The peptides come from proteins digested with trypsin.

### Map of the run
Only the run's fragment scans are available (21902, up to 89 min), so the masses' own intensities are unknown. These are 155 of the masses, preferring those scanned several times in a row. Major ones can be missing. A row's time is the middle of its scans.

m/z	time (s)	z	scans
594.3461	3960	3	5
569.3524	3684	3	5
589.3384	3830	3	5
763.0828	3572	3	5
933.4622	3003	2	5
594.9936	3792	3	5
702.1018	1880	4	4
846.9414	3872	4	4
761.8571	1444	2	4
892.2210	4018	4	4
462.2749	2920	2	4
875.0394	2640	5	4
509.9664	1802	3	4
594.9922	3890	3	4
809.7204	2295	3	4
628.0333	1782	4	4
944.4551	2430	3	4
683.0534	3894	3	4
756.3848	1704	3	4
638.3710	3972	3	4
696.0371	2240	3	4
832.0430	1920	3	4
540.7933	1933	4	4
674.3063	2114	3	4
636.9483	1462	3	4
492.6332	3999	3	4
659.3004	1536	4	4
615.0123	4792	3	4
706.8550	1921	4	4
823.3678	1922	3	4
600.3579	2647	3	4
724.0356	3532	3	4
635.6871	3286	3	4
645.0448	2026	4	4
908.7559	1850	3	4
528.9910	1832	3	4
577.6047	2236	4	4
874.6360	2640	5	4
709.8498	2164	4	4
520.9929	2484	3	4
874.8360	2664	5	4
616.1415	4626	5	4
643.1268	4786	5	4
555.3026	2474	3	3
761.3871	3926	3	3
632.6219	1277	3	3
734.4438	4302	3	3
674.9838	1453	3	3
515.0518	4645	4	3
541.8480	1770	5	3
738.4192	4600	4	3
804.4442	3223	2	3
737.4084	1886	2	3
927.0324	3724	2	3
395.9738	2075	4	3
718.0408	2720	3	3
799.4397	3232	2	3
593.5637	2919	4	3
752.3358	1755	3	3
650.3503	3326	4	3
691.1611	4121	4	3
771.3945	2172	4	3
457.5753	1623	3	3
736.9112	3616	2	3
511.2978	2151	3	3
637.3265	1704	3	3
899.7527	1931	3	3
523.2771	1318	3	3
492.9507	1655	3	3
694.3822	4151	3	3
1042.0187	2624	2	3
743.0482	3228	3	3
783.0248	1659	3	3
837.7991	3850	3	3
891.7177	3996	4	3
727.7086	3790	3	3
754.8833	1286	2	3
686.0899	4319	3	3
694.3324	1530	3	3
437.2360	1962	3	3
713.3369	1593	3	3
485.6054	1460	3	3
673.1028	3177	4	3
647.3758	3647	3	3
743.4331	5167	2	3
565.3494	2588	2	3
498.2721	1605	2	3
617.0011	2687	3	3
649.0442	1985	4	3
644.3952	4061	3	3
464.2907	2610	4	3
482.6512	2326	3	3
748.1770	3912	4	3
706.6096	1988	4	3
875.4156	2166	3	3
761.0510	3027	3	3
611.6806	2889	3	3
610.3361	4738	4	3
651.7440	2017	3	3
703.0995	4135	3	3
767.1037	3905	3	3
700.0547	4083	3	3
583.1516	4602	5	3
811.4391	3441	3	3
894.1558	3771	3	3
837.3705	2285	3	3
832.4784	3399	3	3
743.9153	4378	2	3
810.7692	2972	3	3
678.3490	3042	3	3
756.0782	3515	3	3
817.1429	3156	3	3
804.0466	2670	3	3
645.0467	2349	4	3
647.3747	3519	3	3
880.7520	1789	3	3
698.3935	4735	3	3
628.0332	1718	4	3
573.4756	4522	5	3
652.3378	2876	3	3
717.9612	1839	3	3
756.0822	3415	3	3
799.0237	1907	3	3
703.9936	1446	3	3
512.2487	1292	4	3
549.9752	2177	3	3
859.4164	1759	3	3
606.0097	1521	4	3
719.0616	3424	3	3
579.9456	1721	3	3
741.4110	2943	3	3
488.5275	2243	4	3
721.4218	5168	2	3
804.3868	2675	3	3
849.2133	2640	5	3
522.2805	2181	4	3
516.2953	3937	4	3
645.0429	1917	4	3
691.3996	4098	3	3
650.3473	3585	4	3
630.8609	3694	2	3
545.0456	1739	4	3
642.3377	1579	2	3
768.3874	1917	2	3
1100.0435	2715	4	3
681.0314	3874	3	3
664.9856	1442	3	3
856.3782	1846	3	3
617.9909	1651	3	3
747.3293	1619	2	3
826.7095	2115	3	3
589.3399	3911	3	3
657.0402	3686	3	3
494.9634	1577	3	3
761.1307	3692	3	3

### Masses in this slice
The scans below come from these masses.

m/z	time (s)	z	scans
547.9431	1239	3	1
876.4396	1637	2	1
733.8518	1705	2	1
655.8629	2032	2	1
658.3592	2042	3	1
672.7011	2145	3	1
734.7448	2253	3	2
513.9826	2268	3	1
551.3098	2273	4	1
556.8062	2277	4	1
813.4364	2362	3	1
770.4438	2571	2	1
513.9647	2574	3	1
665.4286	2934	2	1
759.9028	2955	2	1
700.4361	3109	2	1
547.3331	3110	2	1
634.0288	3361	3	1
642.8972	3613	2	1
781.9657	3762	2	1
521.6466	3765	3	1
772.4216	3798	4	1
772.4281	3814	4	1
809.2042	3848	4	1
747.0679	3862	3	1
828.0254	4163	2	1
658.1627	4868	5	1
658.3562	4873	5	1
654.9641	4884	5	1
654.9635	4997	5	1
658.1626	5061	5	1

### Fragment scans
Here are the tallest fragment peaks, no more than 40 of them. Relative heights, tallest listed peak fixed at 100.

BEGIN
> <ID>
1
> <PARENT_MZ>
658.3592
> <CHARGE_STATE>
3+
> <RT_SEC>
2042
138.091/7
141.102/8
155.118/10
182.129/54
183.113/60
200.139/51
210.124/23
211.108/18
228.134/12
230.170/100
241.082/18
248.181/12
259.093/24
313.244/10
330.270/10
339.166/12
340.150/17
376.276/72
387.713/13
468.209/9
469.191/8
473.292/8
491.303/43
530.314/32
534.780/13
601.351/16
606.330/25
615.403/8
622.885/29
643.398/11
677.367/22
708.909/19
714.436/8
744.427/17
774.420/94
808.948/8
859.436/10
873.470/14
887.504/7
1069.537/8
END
Interpreted peaks: 200.14 a2, 210.12 b2-H2O, 211.11 b2-NH3, 228.13 b2, 230.17 tag ion, 241.08 internal-EE-H2O, 259.09 internal-EE, 339.17 b3-H2O, 340.15 b3-NH3, 376.28 y1, 387.71 y5++, 468.21 b4-H2O, 469.19 b4-NH3, 473.29 y2-H2O, 491.30 y2, 530.31 internal-GDK[TMT6plex], 534.78 b8-H2O++, 601.35 internal-AGDK[TMT6plex], 606.33 y3, 622.89 y7++, 643.40 internal-GDK[TMT6plex]L, 677.37 y4, 708.91 y9++, 744.43 y10++, 774.42 y5, 808.95 y11++, 873.47 y12++, 887.50 y6, 1069.54 b8-NH3
Call: QVEEAGDK[TMT6plex]LPADDK[TMT6plex] 99%

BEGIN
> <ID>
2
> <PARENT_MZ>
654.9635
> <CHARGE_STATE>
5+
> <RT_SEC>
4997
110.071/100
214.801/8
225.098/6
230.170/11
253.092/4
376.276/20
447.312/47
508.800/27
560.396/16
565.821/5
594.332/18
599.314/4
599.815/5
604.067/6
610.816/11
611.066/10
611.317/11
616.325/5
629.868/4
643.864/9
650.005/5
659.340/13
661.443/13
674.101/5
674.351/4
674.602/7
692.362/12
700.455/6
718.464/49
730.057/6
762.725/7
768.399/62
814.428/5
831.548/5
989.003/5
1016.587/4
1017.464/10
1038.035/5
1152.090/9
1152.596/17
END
Interpreted peaks: 110.07 immonium H, 225.10 internal-DH-CO, 230.17 tag ion, 253.09 internal-DH, 376.28 y1, 447.31 y2, 508.80 b7++, 560.40 y3, 565.82 b8++, 594.33 b9++, 616.33 b15+++, 643.86 b10++, 659.34 b16+++, 661.44 y4, 692.36 b17+++, 700.46 y5-H2O, 718.46 y5, 730.06 b18+++, 768.40 b19+++, 831.55 y6, 1016.59 b7, 1038.04 b17++, 1152.09 b19++, 1152.60 b19++ isotope
Call: [TMT6plex]-RTLTISDNGVGMTRDEVIDHLGTIAK[TMT6plex] 99%

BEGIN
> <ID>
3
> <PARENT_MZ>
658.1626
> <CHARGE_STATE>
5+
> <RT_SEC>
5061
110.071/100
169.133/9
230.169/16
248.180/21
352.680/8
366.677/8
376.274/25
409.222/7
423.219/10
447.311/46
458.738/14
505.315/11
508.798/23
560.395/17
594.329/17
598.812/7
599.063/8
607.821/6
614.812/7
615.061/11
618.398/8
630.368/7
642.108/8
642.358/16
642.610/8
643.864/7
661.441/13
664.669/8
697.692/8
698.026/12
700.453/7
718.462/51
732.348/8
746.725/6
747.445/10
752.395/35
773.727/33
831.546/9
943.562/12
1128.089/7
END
Compared with scan 2, this peptide measures about 16.00 Da heavier. The peaks in common include that scan's b9++, b10++, y1, y2, y3, y4, y5 and y6. Shifted by that mass, divided by the ion's charge: that scan's b16+++ to 664.67, b17+++ to 697.69, b19+++ to 773.73.
Interpreted peaks: 110.07 immonium H, 230.17 tag ion, 376.27 y1, 447.31 y2, 508.80 b7++, 560.40 y3, 594.33 b9++, 643.86 b10++, 661.44 y4, 664.67 b16+++, 697.69 b17+++, 698.03 b17+++ isotope, 700.45 y5-H2O, 718.46 y5, 773.73 b19+++, 831.55 y6
Call: [TMT6plex]-RTLTISDNGVGM[Oxidation]TRDEVIDHLGTIAK[TMT6plex] 90%

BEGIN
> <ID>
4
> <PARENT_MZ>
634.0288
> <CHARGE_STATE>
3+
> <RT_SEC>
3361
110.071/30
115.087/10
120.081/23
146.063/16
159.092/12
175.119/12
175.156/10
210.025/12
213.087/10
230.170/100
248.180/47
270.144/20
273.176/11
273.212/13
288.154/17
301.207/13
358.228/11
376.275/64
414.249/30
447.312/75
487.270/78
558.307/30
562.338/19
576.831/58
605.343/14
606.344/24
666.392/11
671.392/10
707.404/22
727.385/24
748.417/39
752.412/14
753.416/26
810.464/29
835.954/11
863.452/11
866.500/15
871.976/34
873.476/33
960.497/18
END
Interpreted peaks: 159.09 immonium W, 213.09 internal-PD, 230.17 tag ion, 273.21 a1, 301.21 b1, 376.28 y1, 414.25 b6++, 447.31 y2, 487.27 b3, 558.31 b4, 562.34 y3, 576.83 b9++, 606.34 y8-H2O++, 671.39 b5, 707.40 y10++, 727.39 b11++, 748.42 y4, 810.46 b6-NH3, 960.50 y6
Call: [TMT6plex]-AADALRLPDWDAK[TMT6plex] 99%

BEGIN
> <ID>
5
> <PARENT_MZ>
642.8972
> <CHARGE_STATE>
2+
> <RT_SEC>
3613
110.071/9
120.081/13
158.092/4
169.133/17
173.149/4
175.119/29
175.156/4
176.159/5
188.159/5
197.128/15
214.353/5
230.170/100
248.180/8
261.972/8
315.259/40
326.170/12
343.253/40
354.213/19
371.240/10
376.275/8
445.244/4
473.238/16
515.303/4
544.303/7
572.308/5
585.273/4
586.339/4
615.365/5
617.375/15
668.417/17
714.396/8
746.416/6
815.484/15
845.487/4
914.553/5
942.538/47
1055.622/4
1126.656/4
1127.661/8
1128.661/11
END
Interpreted peaks: 120.08 immonium F, 158.09 y1-NH3, 169.13 internal-PV-CO, 175.12 y1, 197.13 internal-PV, 230.17 tag ion, 315.26 a1, 326.17 internal-PVE, 343.25 b1, 354.21 y3-NH3, 371.24 y3, 473.24 internal-PVEF, 572.31 internal-PVEFV, 617.38 y5, 668.42 b4, 746.42 y6, 815.48 b5, 845.49 y7, 914.55 b6, 942.54 y8
Call: [TMT6plex]-LPVEFVPVR 99%

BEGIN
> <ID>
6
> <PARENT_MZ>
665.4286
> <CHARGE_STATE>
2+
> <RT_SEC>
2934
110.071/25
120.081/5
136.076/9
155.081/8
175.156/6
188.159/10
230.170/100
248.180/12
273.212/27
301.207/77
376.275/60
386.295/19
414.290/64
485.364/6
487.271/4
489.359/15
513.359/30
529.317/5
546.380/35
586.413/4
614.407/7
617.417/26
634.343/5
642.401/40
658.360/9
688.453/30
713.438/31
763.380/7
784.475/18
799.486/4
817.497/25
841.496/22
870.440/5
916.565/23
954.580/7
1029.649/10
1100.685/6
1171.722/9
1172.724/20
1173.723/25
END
Interpreted peaks: 230.17 tag ion, 273.21 a1, 301.21 b1, 376.28 y1, 386.30 a2, 414.29 b2, 485.36 a3, 489.36 y2, 513.36 b3, 546.38 y3, 614.41 a4, 617.42 y4, 642.40 b4, 688.45 y5, 713.44 b5, 784.48 b6, 799.49 y6-H2O, 817.50 y6, 841.50 b7, 916.57 y7, 954.58 b8, 1029.65 y8
Call: [TMT6plex]-AIVEAAGLK[TMT6plex] 99%

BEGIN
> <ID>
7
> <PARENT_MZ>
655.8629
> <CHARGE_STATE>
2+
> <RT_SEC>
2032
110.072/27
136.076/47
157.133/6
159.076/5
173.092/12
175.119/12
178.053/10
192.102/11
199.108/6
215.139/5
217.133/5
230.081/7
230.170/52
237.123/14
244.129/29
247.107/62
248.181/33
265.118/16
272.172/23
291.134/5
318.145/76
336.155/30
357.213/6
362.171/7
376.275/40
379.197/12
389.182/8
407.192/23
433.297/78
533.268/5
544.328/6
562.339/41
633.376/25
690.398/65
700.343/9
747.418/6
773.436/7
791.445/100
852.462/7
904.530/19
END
Interpreted peaks: 136.08 immonium Y, 159.08 internal-TG, 173.09 internal-TA, 215.14 internal-IT, 230.17 tag ion, 237.12 a2, 244.13 internal-TAA, 247.11 b2-H2O, 265.12 b2, 318.15 b3-H2O, 336.16 b3, 357.21 internal-TAAI, 376.28 y1, 379.20 a4, 389.18 b4-H2O, 407.19 b4, 433.30 y2, 544.33 y3-H2O, 562.34 y3, 633.38 y4, 690.40 y5, 773.44 y6-H2O, 791.45 y6, 904.53 y7
Call: YTAAITGAEGK[TMT6plex] 99%

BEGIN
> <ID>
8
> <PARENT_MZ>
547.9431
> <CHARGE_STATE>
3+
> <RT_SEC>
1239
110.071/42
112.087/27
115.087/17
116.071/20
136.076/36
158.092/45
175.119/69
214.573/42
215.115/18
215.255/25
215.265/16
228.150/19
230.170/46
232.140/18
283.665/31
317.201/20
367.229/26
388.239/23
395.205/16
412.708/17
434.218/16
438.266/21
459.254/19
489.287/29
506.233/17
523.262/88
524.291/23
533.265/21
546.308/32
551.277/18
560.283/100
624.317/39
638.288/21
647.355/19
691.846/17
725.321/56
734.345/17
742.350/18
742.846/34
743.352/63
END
Interpreted peaks: 112.09 immonium R-NH3, 136.08 immonium Y, 158.09 y1-NH3, 175.12 y1, 215.12 y2-NH3, 230.17 tag ion, 232.14 y2, 317.20 b1, 388.24 b2, 395.21 y3, 459.25 b7++, 489.29 b3, 506.23 y4-NH3, 523.26 y4, 546.31 b4, 551.28 b9-H2O++, 560.28 b9++, 624.32 b10++, 638.29 y5, 647.36 b5, 725.32 y6
Call: [TMT6plex]-SATGTNRSDQYGR 99%

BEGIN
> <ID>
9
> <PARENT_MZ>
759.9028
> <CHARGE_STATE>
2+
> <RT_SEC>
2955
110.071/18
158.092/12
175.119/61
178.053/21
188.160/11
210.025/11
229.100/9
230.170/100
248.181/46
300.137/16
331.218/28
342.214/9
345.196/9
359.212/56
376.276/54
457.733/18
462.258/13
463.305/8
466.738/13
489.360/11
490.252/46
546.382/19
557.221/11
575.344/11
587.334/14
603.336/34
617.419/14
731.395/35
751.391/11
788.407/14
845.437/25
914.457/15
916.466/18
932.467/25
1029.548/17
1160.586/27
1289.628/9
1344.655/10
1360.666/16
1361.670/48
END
Interpreted peaks: 158.09 y1-NH3, 175.12 y1, 229.10 internal-PM, 230.17 tag ion, 300.14 internal-PMA, 331.22 a1, 342.21 y3-NH3, 359.21 b1, 462.26 a2, 490.25 b2, 575.34 a3, 587.33 y5, 603.34 b3, 731.40 b4, 751.39 parent-NH3++, 788.41 y7, 845.44 b5, 914.46 b6-H2O, 916.47 y8, 932.47 b6, 1029.55 y9
Call: [TMT6plex]-EMLQNSPMALR 99%

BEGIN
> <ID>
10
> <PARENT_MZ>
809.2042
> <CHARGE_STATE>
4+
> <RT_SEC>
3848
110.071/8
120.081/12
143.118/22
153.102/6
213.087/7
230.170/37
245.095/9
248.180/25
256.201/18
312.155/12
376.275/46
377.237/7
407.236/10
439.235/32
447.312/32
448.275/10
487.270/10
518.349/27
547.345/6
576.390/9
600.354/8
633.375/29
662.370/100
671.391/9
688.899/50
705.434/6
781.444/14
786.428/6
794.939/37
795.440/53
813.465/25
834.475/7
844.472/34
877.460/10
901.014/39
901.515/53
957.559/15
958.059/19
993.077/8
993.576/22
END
Interpreted peaks: 120.08 immonium F, 213.09 internal-PD, 230.17 tag ion, 245.10 internal-PM[Oxidation], 312.16 internal-PDV, 376.28 y1, 407.24 y6-CH4SO++, 439.24 y6++, 447.31 y2, 487.27 b3, 518.35 y3, 600.35 b4, 633.38 y4, 671.39 b5, 688.90 b9++, 786.43 b11-NH3++, 794.94 b11++, 795.44 b11++ isotope, 813.47 y6-CH4SO, 844.47 b12++, 877.46 y6, 901.01 b13++, 901.52 b13++ isotope, 957.56 b14++, 958.06 b14++ isotope, 993.08 b15++, 993.58 b15++ isotope
Call: [TMT6plex]-GAELANSFK[TMT6plex]PDVIIALGGGSPM[Oxidation]DAAK[TMT6plex] selected as M+1 98%

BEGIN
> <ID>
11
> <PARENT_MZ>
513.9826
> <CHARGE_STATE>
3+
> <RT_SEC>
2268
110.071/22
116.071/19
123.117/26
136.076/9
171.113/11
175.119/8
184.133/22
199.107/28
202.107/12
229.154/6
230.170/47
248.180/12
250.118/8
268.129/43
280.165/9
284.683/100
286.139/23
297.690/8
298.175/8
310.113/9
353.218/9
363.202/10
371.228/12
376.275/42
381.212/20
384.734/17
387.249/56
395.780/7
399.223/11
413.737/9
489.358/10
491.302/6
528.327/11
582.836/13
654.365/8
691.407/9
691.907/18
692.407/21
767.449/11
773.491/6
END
Interpreted peaks: 136.08 immonium Y, 230.17 tag ion, 376.28 y1, 387.25 b3++, 491.30 y2, 582.84 b6++, 654.37 y3, 767.45 y4, 773.49 b3
Call: [TMT6plex]-K[TMT6plex]ADLYDK[TMT6plex] 98%

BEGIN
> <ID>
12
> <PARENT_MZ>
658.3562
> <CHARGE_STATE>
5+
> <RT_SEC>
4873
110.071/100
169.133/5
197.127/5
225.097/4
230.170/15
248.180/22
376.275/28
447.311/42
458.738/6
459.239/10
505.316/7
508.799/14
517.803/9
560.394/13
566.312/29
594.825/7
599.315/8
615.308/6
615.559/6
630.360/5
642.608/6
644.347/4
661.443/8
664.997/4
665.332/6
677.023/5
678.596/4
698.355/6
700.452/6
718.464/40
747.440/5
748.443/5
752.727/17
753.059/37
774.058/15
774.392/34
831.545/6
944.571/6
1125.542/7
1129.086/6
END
Against scan 3, the neutral mass is about 0.97 Da heavier. Recurring here: scan 3's b7++, y1, y2, y3, y4, y5 and y6. Shifted by that mass, divided by the ion's charge: scan 3's b9++ to 594.83, b16+++ to 665.00, b19+++ to 774.06.
Interpreted peaks: 110.07 immonium H, 230.17 tag ion, 376.28 y1, 447.31 y2, 508.80 b7++, 560.39 y3, 566.31 b8++, 594.83 b9++, 661.44 y4, 665.00 b16+++, 665.33 b16+++ isotope, 700.45 y5-H2O, 718.46 y5, 774.06 b19+++, 774.39 b19+++ isotope, 831.55 y6
Call: [TMT6plex]-RTLTISDN[Deamidated]GVGM[Oxidation]TRDEVIDHLGTIAK[TMT6plex] 90%

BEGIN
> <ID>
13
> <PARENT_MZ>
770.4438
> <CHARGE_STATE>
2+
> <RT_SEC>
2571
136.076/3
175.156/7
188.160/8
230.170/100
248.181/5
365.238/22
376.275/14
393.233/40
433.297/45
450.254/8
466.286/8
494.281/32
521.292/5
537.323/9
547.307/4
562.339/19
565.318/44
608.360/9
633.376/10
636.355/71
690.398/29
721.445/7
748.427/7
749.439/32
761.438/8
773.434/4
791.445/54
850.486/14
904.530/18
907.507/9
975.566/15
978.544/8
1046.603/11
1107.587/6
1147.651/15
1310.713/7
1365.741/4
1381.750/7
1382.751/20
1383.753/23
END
Compared with scan 7, this peptide measures about 229.16 Da heavier. The peaks in common include scan 7's y1, y2, y3, y4, y5, y6 and y7. Shifted by that mass: that scan's b2 to 494.28, b3 to 565.32, b4 to 636.36.
Interpreted peaks: 136.08 immonium Y, 230.17 tag ion, 365.24 a1, 376.28 y1, 393.23 b1, 433.30 y2, 466.29 a2, 494.28 b2, 537.32 a3, 547.31 b3-H2O, 562.34 y3, 565.32 b3, 608.36 a4, 633.38 y4, 636.36 b4, 690.40 y5, 721.45 a5, 749.44 b5, 761.44 parent-H2O++, 773.43 y6-H2O, 791.45 y6, 850.49 b6, 904.53 y7, 907.51 b7, 975.57 y8, 978.54 b8, 1046.60 y9, 1107.59 b9, 1147.65 y10
Call: [TMT6plex]-YTAAITGAEGK[TMT6plex] 99%

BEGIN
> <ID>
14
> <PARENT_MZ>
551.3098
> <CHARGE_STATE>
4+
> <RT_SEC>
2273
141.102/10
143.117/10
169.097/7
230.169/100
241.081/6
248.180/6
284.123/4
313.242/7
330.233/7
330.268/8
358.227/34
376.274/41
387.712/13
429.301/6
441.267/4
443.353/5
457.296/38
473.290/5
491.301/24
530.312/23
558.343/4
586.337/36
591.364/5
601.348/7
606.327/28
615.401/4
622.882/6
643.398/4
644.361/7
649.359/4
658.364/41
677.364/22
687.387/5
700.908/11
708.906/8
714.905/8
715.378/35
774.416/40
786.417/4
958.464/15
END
Against scan 1, the neutral mass is about 229.15 Da heavier. Shared peaks include that scan's y1, y2, y3, y4, y5, y5++, y7++ and y9++. Shifted by that mass: scan 1's b2 to 457.30.
Interpreted peaks: 141.10 internal-PA-CO, 169.10 internal-PA, 230.17 tag ion, 284.12 internal-PAD, 330.23 a1, 358.23 b1, 376.27 y1, 387.71 y5++, 429.30 a2, 457.30 b2, 473.29 y2-H2O, 491.30 y2, 530.31 internal-GDK[TMT6plex], 558.34 a3, 586.34 b3, 601.35 internal-AGDK[TMT6plex], 606.33 y3, 622.88 y7++, 643.40 internal-GDK[TMT6plex]L, 649.36 b8-H2O++, 658.36 b8++, 677.36 y4, 687.39 a4, 708.91 y9++, 714.91 b9++, 715.38 b4, 774.42 y5, 786.42 b5, 958.46 b7
Call: [TMT6plex]-QVEEAGDK[TMT6plex]LPADDK[TMT6plex] 99%

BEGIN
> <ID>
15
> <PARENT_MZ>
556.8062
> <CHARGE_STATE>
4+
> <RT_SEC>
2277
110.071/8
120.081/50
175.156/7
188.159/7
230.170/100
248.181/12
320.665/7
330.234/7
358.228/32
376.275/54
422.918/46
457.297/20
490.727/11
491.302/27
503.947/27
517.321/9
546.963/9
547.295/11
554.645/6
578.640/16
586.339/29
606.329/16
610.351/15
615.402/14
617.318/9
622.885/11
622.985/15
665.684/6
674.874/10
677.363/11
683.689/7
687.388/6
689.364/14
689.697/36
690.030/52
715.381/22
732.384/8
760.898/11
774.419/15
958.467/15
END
Compared with scan 14, this peptide measures about 21.99 Da heavier. Shared peaks include scan 14's b3, b4, y1, y2, y3, y4, y5 and y7++.
Interpreted peaks: 230.17 tag ion, 330.23 a1, 358.23 b1, 376.28 y1, 457.30 b2, 491.30 y2, 503.95 y10+++, 546.96 y11+++, 547.30 y11+++ isotope, 586.34 b3, 606.33 y3, 622.89 y7++, 677.36 y4, 687.39 a4, 715.38 b4, 774.42 y5
Call: [TMT6plex]-QVEEAGDK[TMT6plex]LPADDK[TMT6plex], carrying a sodium ion in place of a proton (+21.982 Da) at an undetermined site 90%

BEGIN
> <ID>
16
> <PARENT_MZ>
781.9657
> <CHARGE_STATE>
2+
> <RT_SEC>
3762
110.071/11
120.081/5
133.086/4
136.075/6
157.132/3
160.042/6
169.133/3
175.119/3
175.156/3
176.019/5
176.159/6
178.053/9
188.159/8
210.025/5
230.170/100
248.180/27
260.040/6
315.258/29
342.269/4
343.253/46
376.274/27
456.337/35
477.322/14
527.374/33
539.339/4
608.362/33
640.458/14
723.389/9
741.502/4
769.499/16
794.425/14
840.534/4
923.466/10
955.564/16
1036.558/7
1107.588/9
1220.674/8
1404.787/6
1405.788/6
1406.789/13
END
Interpreted peaks: 230.17 tag ion, 315.26 a1, 343.25 b1, 376.27 y1, 456.34 b2, 477.32 y2, 527.37 b3, 608.36 y3, 640.46 b4, 723.39 y4, 741.50 a5, 769.50 b5, 794.43 y5, 840.53 b6, 923.47 y6, 955.56 b7, 1036.56 y7, 1107.59 y8, 1220.67 y9
Call: [TMT6plex]-ILALEADMTK[TMT6plex] 99%

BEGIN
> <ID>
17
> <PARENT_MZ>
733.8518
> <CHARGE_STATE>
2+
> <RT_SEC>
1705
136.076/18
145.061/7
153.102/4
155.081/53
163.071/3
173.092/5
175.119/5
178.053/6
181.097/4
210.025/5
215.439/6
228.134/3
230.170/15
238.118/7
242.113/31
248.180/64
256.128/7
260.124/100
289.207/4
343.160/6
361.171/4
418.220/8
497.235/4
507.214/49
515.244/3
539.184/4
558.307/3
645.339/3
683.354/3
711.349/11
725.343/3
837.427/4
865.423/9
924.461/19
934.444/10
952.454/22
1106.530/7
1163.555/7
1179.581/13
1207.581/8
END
Interpreted peaks: 136.08 immonium Y, 145.06 y2-H2O, 155.08 internal-PG, 163.07 y2, 230.17 tag ion, 238.12 internal-PGT-H2O, 242.11 y3-H2O, 256.13 internal-PGT, 260.12 y3, 289.21 a1, 343.16 y4-H2O, 361.17 y4, 497.24 y6-H2O, 515.24 y6, 683.35 a5, 711.35 b5, 725.34 parent-NH3++, 837.43 a7, 865.42 b7, 924.46 a8, 934.44 b8-H2O, 952.45 b8, 1106.53 b10, 1179.58 a11, 1207.58 b11
Call: [TMT6plex]-SGYSSPGSPGTPGS 90%

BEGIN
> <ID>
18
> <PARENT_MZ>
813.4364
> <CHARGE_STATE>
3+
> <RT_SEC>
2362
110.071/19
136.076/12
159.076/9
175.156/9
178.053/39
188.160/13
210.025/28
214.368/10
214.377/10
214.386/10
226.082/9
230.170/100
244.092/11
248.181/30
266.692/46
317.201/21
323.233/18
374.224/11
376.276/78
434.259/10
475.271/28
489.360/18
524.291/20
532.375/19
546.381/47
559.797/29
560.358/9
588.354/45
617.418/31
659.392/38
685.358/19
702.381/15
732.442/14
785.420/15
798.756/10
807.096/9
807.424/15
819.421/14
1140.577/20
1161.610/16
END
Interpreted peaks: no assignments
Call: not identified

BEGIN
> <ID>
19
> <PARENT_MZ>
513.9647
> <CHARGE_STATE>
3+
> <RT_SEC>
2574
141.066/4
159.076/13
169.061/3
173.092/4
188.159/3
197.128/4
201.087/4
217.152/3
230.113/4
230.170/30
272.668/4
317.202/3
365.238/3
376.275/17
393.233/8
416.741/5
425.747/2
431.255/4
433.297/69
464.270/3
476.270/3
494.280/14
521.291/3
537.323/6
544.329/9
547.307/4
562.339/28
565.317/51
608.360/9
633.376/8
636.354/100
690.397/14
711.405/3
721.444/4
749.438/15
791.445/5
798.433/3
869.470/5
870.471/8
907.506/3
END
The same neutral mass as scan 13, at another charge and at about the same time. Shared peaks include that scan's b5, b7, y1, y2, y3, y4, y5 and y6.
Interpreted peaks: 141.07 internal-TG-H2O, 159.08 internal-TG, 173.09 internal-TA, 201.09 internal-AE, 217.15 y2++, 230.11 internal-TGA, 230.17 tag ion, 272.67 y3-H2O++, 365.24 a1, 376.28 y1, 393.23 b1, 433.30 y2, 476.27 b2-H2O, 494.28 b2, 537.32 a3, 544.33 y3-H2O, 547.31 b3-H2O, 562.34 y3, 565.32 b3, 608.36 a4, 633.38 y4, 636.35 b4, 690.40 y5, 721.44 a5, 749.44 b5, 791.45 y6, 907.51 b7
Call: [TMT6plex]-YTAAITGAEGK[TMT6plex] 99%

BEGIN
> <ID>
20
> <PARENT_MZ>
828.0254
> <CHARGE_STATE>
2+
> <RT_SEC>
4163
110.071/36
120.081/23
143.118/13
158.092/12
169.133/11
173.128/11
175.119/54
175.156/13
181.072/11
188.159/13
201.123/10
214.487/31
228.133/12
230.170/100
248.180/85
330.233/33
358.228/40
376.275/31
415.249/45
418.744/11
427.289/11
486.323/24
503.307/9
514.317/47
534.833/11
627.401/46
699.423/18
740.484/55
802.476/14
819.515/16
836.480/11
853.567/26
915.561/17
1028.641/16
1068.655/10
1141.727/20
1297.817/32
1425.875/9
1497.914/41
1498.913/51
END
Interpreted peaks: 158.09 y1-NH3, 173.13 internal-TV-CO, 175.12 y1, 201.12 internal-TV, 228.13 internal-LN, 230.17 tag ion, 330.23 a1, 358.23 b1, 415.25 b2, 486.32 a3, 514.32 b3, 627.40 b4, 740.48 b5, 802.48 y7, 819.52 parent-NH3++, 853.57 b6, 915.56 y8, 1028.64 y9, 1068.66 b8, 1141.73 y10, 1297.82 y12
Call: [TMT6plex]-QGVLLLNTVLTVR 99%

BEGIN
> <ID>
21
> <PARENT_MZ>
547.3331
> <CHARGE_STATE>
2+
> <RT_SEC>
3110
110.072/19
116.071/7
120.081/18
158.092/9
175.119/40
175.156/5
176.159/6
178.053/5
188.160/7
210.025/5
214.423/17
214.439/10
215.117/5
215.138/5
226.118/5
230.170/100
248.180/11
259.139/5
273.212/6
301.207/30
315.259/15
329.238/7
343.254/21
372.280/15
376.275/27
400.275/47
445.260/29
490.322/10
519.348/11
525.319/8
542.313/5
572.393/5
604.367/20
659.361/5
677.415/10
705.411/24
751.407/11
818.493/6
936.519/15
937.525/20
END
Interpreted peaks: 120.08 immonium F, 158.09 y1-NH3, 175.12 y1, 230.17 tag ion, 259.14 y2-NH3, 315.26 a1, 343.25 b1, 490.32 b2, 604.37 b3, 677.42 a4, 705.41 b4, 751.41 y6, 818.49 b5
Call: [TMT6plex]-IFNTLTR 99%

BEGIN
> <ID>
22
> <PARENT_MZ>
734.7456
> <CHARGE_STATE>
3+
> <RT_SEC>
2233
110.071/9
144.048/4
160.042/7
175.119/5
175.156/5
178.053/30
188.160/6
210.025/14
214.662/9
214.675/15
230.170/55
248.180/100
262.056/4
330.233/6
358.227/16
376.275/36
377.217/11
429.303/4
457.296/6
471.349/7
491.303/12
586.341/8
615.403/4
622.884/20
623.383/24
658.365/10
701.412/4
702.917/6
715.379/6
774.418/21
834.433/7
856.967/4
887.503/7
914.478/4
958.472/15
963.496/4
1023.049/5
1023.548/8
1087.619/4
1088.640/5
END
The same neutral mass as scan 14, in a different charge state. The peaks in common include that scan's b3, b4, b7, b8++, y1, y2, y5 and y7++.
Interpreted peaks: 230.17 tag ion, 330.23 a1, 358.23 b1, 376.28 y1, 429.30 a2, 457.30 b2, 491.30 y2, 586.34 b3, 622.88 y7++, 623.38 y7++ isotope, 658.37 b8++, 715.38 b4, 774.42 y5, 887.50 y6, 958.47 b7
Call: [TMT6plex]-QVEEAGDK[TMT6plex]LPADDK[TMT6plex] 99%

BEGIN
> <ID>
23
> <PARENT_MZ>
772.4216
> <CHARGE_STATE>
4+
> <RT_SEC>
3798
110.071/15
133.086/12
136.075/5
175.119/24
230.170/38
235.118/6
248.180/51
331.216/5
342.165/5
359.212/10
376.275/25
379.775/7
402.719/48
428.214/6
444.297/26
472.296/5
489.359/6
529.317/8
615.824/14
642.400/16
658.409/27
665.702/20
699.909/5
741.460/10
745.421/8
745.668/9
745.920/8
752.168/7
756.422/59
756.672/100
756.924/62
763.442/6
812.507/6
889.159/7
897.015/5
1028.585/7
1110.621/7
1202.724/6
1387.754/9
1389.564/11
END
Interpreted peaks: 175.12 y1, 230.17 tag ion, 331.22 a1, 359.21 b1, 402.72 y7++, 444.30 a2, 472.30 b2, 529.32 b3, 615.82 y11++, 642.40 b4, 699.91 b11++, 756.42 parent-CH4SO++++, 756.67 parent-CH4SO++++ isotope, 756.92 parent-CH4SO++++ 2nd isotope, 812.51 b6, 1028.59 b8
Call: [TMT6plex]-ELGLVATDTLRLPM[Oxidation]TPITDSGRETVR 90%

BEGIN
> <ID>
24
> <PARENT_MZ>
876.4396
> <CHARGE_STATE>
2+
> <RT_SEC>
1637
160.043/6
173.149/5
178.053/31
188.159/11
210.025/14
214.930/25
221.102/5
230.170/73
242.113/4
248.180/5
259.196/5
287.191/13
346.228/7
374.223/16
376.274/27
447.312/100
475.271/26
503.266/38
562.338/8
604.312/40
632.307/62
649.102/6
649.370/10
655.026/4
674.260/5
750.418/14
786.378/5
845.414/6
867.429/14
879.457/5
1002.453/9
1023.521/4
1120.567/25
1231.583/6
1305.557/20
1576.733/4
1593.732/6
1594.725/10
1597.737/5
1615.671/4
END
Interpreted peaks: 230.17 tag ion, 242.11 internal-PGS, 259.20 a1, 287.19 b1, 346.23 a2, 374.22 b2, 376.27 y1, 447.31 y2, 475.27 a3, 503.27 b3, 562.34 y3, 604.31 a4, 632.31 b4, 649.37 y4, 750.42 y5, 786.38 b6, 867.43 parent-H2O++, 879.46 y6, 1002.45 b8, 1023.52 y8, 1120.57 y9, 1305.56 b11
Call: [TMT6plex]-GSEEPGSETSDAK[TMT6plex] 99%

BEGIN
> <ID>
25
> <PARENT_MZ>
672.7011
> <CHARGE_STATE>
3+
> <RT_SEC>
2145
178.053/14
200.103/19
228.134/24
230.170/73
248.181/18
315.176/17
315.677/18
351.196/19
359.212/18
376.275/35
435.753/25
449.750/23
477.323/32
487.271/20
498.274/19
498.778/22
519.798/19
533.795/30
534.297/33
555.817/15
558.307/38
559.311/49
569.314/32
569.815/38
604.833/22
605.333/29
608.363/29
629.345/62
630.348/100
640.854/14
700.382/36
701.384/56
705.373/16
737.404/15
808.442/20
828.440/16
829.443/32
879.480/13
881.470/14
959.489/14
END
Interpreted peaks: 230.17 tag ion, 376.28 y1, 449.75 b7++, 477.32 y2, 498.27 b8++, 498.78 b8++ isotope, 533.80 b9++, 534.30 b9++ isotope, 569.31 b10++, 569.82 b10++ isotope, 604.83 b11++, 605.33 b11++ isotope, 608.36 y3, 737.40 y4, 808.44 y5, 879.48 y6, 881.47 b7-NH3
Call: [TMT6plex]-GRAPTGEPAAAAEMTK[TMT6plex] 99%

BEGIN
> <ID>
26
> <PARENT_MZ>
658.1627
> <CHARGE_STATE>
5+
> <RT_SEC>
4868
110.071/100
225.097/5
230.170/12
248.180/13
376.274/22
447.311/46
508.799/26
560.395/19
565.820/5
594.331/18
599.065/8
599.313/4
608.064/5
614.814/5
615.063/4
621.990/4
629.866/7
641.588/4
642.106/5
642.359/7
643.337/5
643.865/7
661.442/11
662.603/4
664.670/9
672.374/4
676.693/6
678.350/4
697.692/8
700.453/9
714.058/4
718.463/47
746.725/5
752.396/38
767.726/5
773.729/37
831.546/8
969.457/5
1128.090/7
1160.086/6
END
Same precursor as scan 3, but 3 min earlier. The peaks in common include scan 3's b17+++, b19+++, y1, y2, y3, y4, y5 and y6.
Interpreted peaks: 110.07 immonium H, 230.17 tag ion, 376.27 y1, 447.31 y2, 508.80 b7++, 560.40 y3, 565.82 b8++, 594.33 b9++, 643.87 b10++, 661.44 y4, 664.67 b16+++, 672.37 b11++, 697.69 b17+++, 700.45 y5-H2O, 718.46 y5, 773.73 b19+++, 831.55 y6, 1160.09 b19++
Call: [TMT6plex]-RTLTISDNGVGM[Oxidation]TRDEVIDHLGTIAK[TMT6plex] 99%

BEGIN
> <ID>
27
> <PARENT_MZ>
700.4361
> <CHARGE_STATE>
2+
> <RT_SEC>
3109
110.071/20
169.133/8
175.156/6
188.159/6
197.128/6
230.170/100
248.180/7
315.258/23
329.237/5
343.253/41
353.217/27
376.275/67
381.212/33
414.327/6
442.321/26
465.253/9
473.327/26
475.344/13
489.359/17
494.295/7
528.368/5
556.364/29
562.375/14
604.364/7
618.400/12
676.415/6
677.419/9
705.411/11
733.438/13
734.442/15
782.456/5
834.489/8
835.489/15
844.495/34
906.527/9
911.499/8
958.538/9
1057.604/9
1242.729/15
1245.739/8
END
Interpreted peaks: 230.17 tag ion, 315.26 a1, 343.25 b1, 376.28 y1, 414.33 a2, 442.32 b2, 489.36 y2, 528.37 a3, 556.36 b3, 618.40 y3, 782.46 b5, 844.50 y5, 911.50 b6, 958.54 y6, 1057.60 y7
Call: [TMT6plex]-LVNPEELK[TMT6plex] 90%

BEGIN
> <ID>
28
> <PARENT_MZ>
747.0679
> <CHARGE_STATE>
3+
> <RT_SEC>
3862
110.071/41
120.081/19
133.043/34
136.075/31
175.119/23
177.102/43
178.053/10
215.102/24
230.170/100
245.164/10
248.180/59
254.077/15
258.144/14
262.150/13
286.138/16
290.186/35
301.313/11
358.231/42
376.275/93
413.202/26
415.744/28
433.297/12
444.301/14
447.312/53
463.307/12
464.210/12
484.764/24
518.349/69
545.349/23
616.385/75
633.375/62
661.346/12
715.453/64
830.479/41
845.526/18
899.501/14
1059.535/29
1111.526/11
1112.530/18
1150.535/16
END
Interpreted peaks: 133.04 immonium C(cam), 215.10 internal-VD, 230.17 tag ion, 286.14 internal-AVD, 376.28 y1, 444.30 b2, 447.31 y2, 518.35 y3, 545.35 b3, 616.39 b4, 633.38 y4, 715.45 b5, 830.48 b6, 845.53 y6, 1150.54 b8
Call: [TMT6plex]-TLTAVDC[Carbamidomethyl]C[Carbamidomethyl]LMVIDAAK[TMT6plex] 99%

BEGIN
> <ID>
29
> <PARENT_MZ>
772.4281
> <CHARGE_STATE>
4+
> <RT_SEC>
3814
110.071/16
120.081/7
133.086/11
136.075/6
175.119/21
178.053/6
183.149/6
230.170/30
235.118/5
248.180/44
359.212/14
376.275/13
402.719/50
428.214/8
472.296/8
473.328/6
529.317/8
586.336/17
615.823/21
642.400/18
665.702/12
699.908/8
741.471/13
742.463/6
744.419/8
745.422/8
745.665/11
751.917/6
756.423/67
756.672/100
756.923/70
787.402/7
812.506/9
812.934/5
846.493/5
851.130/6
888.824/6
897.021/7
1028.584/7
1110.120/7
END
Same precursor as scan 23 and at about the same time. Recurring here: scan 23's b3, b4, b6, b8, b11++, y1, y7++ and y11++.
Interpreted peaks: 175.12 y1, 230.17 tag ion, 359.21 b1, 402.72 y7++, 472.30 b2, 529.32 b3, 615.82 y11++, 642.40 b4, 699.91 b11++, 741.47 b5, 756.42 parent-CH4SO++++, 756.67 parent-CH4SO++++ isotope, 756.92 parent-CH4SO++++ 2nd isotope, 787.40 y7-NH3, 812.51 b6, 1028.58 b8
Call: [TMT6plex]-ELGLVATDTLRLPM[Oxidation]TPITDSGRETVR 90%

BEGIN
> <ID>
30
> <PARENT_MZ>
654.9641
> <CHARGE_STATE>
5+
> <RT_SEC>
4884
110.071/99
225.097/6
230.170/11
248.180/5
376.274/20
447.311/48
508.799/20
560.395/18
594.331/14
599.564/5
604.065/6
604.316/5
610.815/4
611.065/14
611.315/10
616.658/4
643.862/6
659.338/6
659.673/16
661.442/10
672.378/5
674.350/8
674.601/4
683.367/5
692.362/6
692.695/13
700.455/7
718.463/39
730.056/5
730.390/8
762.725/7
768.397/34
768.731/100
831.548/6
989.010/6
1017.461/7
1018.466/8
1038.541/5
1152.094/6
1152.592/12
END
Same precursor as scan 2, but 2 min earlier. The peaks in common include scan 2's b19++, b19+++, y1, y2, y3, y4, y5 and y6.
Interpreted peaks: 110.07 immonium H, 230.17 tag ion, 376.27 y1, 447.31 y2, 508.80 b7++, 560.40 y3, 594.33 b9++, 643.86 b10++, 659.34 b16+++, 661.44 y4, 672.38 b11++, 692.36 b17+++, 692.70 b17+++ isotope, 700.46 y5-H2O, 718.46 y5, 730.06 b18+++, 730.39 b18+++ isotope, 768.40 b19+++, 831.55 y6, 1152.09 b19++, 1152.59 b19++ isotope
Call: [TMT6plex]-RTLTISDNGVGMTRDEVIDHLGTIAK[TMT6plex] 99%

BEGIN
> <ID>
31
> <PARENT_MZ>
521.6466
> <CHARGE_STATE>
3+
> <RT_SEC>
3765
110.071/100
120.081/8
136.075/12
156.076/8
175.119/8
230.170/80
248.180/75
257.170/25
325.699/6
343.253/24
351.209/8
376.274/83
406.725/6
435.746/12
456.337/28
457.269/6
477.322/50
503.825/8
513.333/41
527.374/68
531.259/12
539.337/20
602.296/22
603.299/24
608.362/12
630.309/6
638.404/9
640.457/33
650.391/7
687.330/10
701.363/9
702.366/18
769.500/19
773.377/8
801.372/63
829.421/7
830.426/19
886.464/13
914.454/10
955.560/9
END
Same neutral mass as scan 16, in a different charge state and at about the same time. The peaks in common include scan 16's b2, b3, b4, b5, b7, y1, y2 and y3.
Interpreted peaks: 230.17 tag ion, 343.25 b1, 376.27 y1, 456.34 b2, 477.32 y2, 527.37 b3, 608.36 y3, 640.46 b4, 769.50 b5, 955.56 b7
Call: [TMT6plex]-ILALEADMTK[TMT6plex] 99%

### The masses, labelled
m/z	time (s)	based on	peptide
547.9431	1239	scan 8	[TMT6plex]-SATGTNRSDQYGR
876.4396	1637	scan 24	[TMT6plex]-GSEEPGSETSDAK[TMT6plex]
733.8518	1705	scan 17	[TMT6plex]-SGYSSPGSPGTPGS
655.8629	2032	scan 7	YTAAITGAEGK[TMT6plex]
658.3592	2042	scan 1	QVEEAGDK[TMT6plex]LPADDK[TMT6plex]
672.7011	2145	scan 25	[TMT6plex]-GRAPTGEPAAAAEMTK[TMT6plex]
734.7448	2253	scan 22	[TMT6plex]-QVEEAGDK[TMT6plex]LPADDK[TMT6plex]
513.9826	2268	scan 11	[TMT6plex]-K[TMT6plex]ADLYDK[TMT6plex]
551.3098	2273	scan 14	[TMT6plex]-QVEEAGDK[TMT6plex]LPADDK[TMT6plex]
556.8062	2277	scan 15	[TMT6plex]-QVEEAGDK[TMT6plex]LPADDK[TMT6plex] with a sodium ion in place of a proton (+21.982 Da) (unlocalised)
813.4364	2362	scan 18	unassigned
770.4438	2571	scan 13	[TMT6plex]-YTAAITGAEGK[TMT6plex]
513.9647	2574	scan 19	[TMT6plex]-YTAAITGAEGK[TMT6plex]
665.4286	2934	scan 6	[TMT6plex]-AIVEAAGLK[TMT6plex]
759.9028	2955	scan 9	[TMT6plex]-EMLQNSPMALR
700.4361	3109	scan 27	[TMT6plex]-LVNPEELK[TMT6plex]
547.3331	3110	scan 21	[TMT6plex]-IFNTLTR
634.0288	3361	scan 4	[TMT6plex]-AADALRLPDWDAK[TMT6plex]
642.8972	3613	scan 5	[TMT6plex]-LPVEFVPVR
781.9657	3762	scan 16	[TMT6plex]-ILALEADMTK[TMT6plex]
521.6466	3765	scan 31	[TMT6plex]-ILALEADMTK[TMT6plex]
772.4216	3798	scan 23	[TMT6plex]-ELGLVATDTLRLPM[Oxidation]TPITDSGRETVR
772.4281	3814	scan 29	[TMT6plex]-ELGLVATDTLRLPM[Oxidation]TPITDSGRETVR
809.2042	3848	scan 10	[TMT6plex]-GAELANSFK[TMT6plex]PDVIIALGGGSPM[Oxidation]DAAK[TMT6plex] selected as M+1
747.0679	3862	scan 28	[TMT6plex]-TLTAVDC[Carbamidomethyl]C[Carbamidomethyl]LMVIDAAK[TMT6plex]
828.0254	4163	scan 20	[TMT6plex]-QGVLLLNTVLTVR
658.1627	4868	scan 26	[TMT6plex]-RTLTISDNGVGM[Oxidation]TRDEVIDHLGTIAK[TMT6plex]
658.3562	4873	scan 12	[TMT6plex]-RTLTISDN[Deamidated]GVGM[Oxidation]TRDEVIDHLGTIAK[TMT6plex]
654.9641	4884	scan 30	[TMT6plex]-RTLTISDNGVGMTRDEVIDHLGTIAK[TMT6plex]
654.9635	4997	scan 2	[TMT6plex]-RTLTISDNGVGMTRDEVIDHLGTIAK[TMT6plex]
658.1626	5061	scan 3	[TMT6plex]-RTLTISDNGVGM[Oxidation]TRDEVIDHLGTIAK[TMT6plex]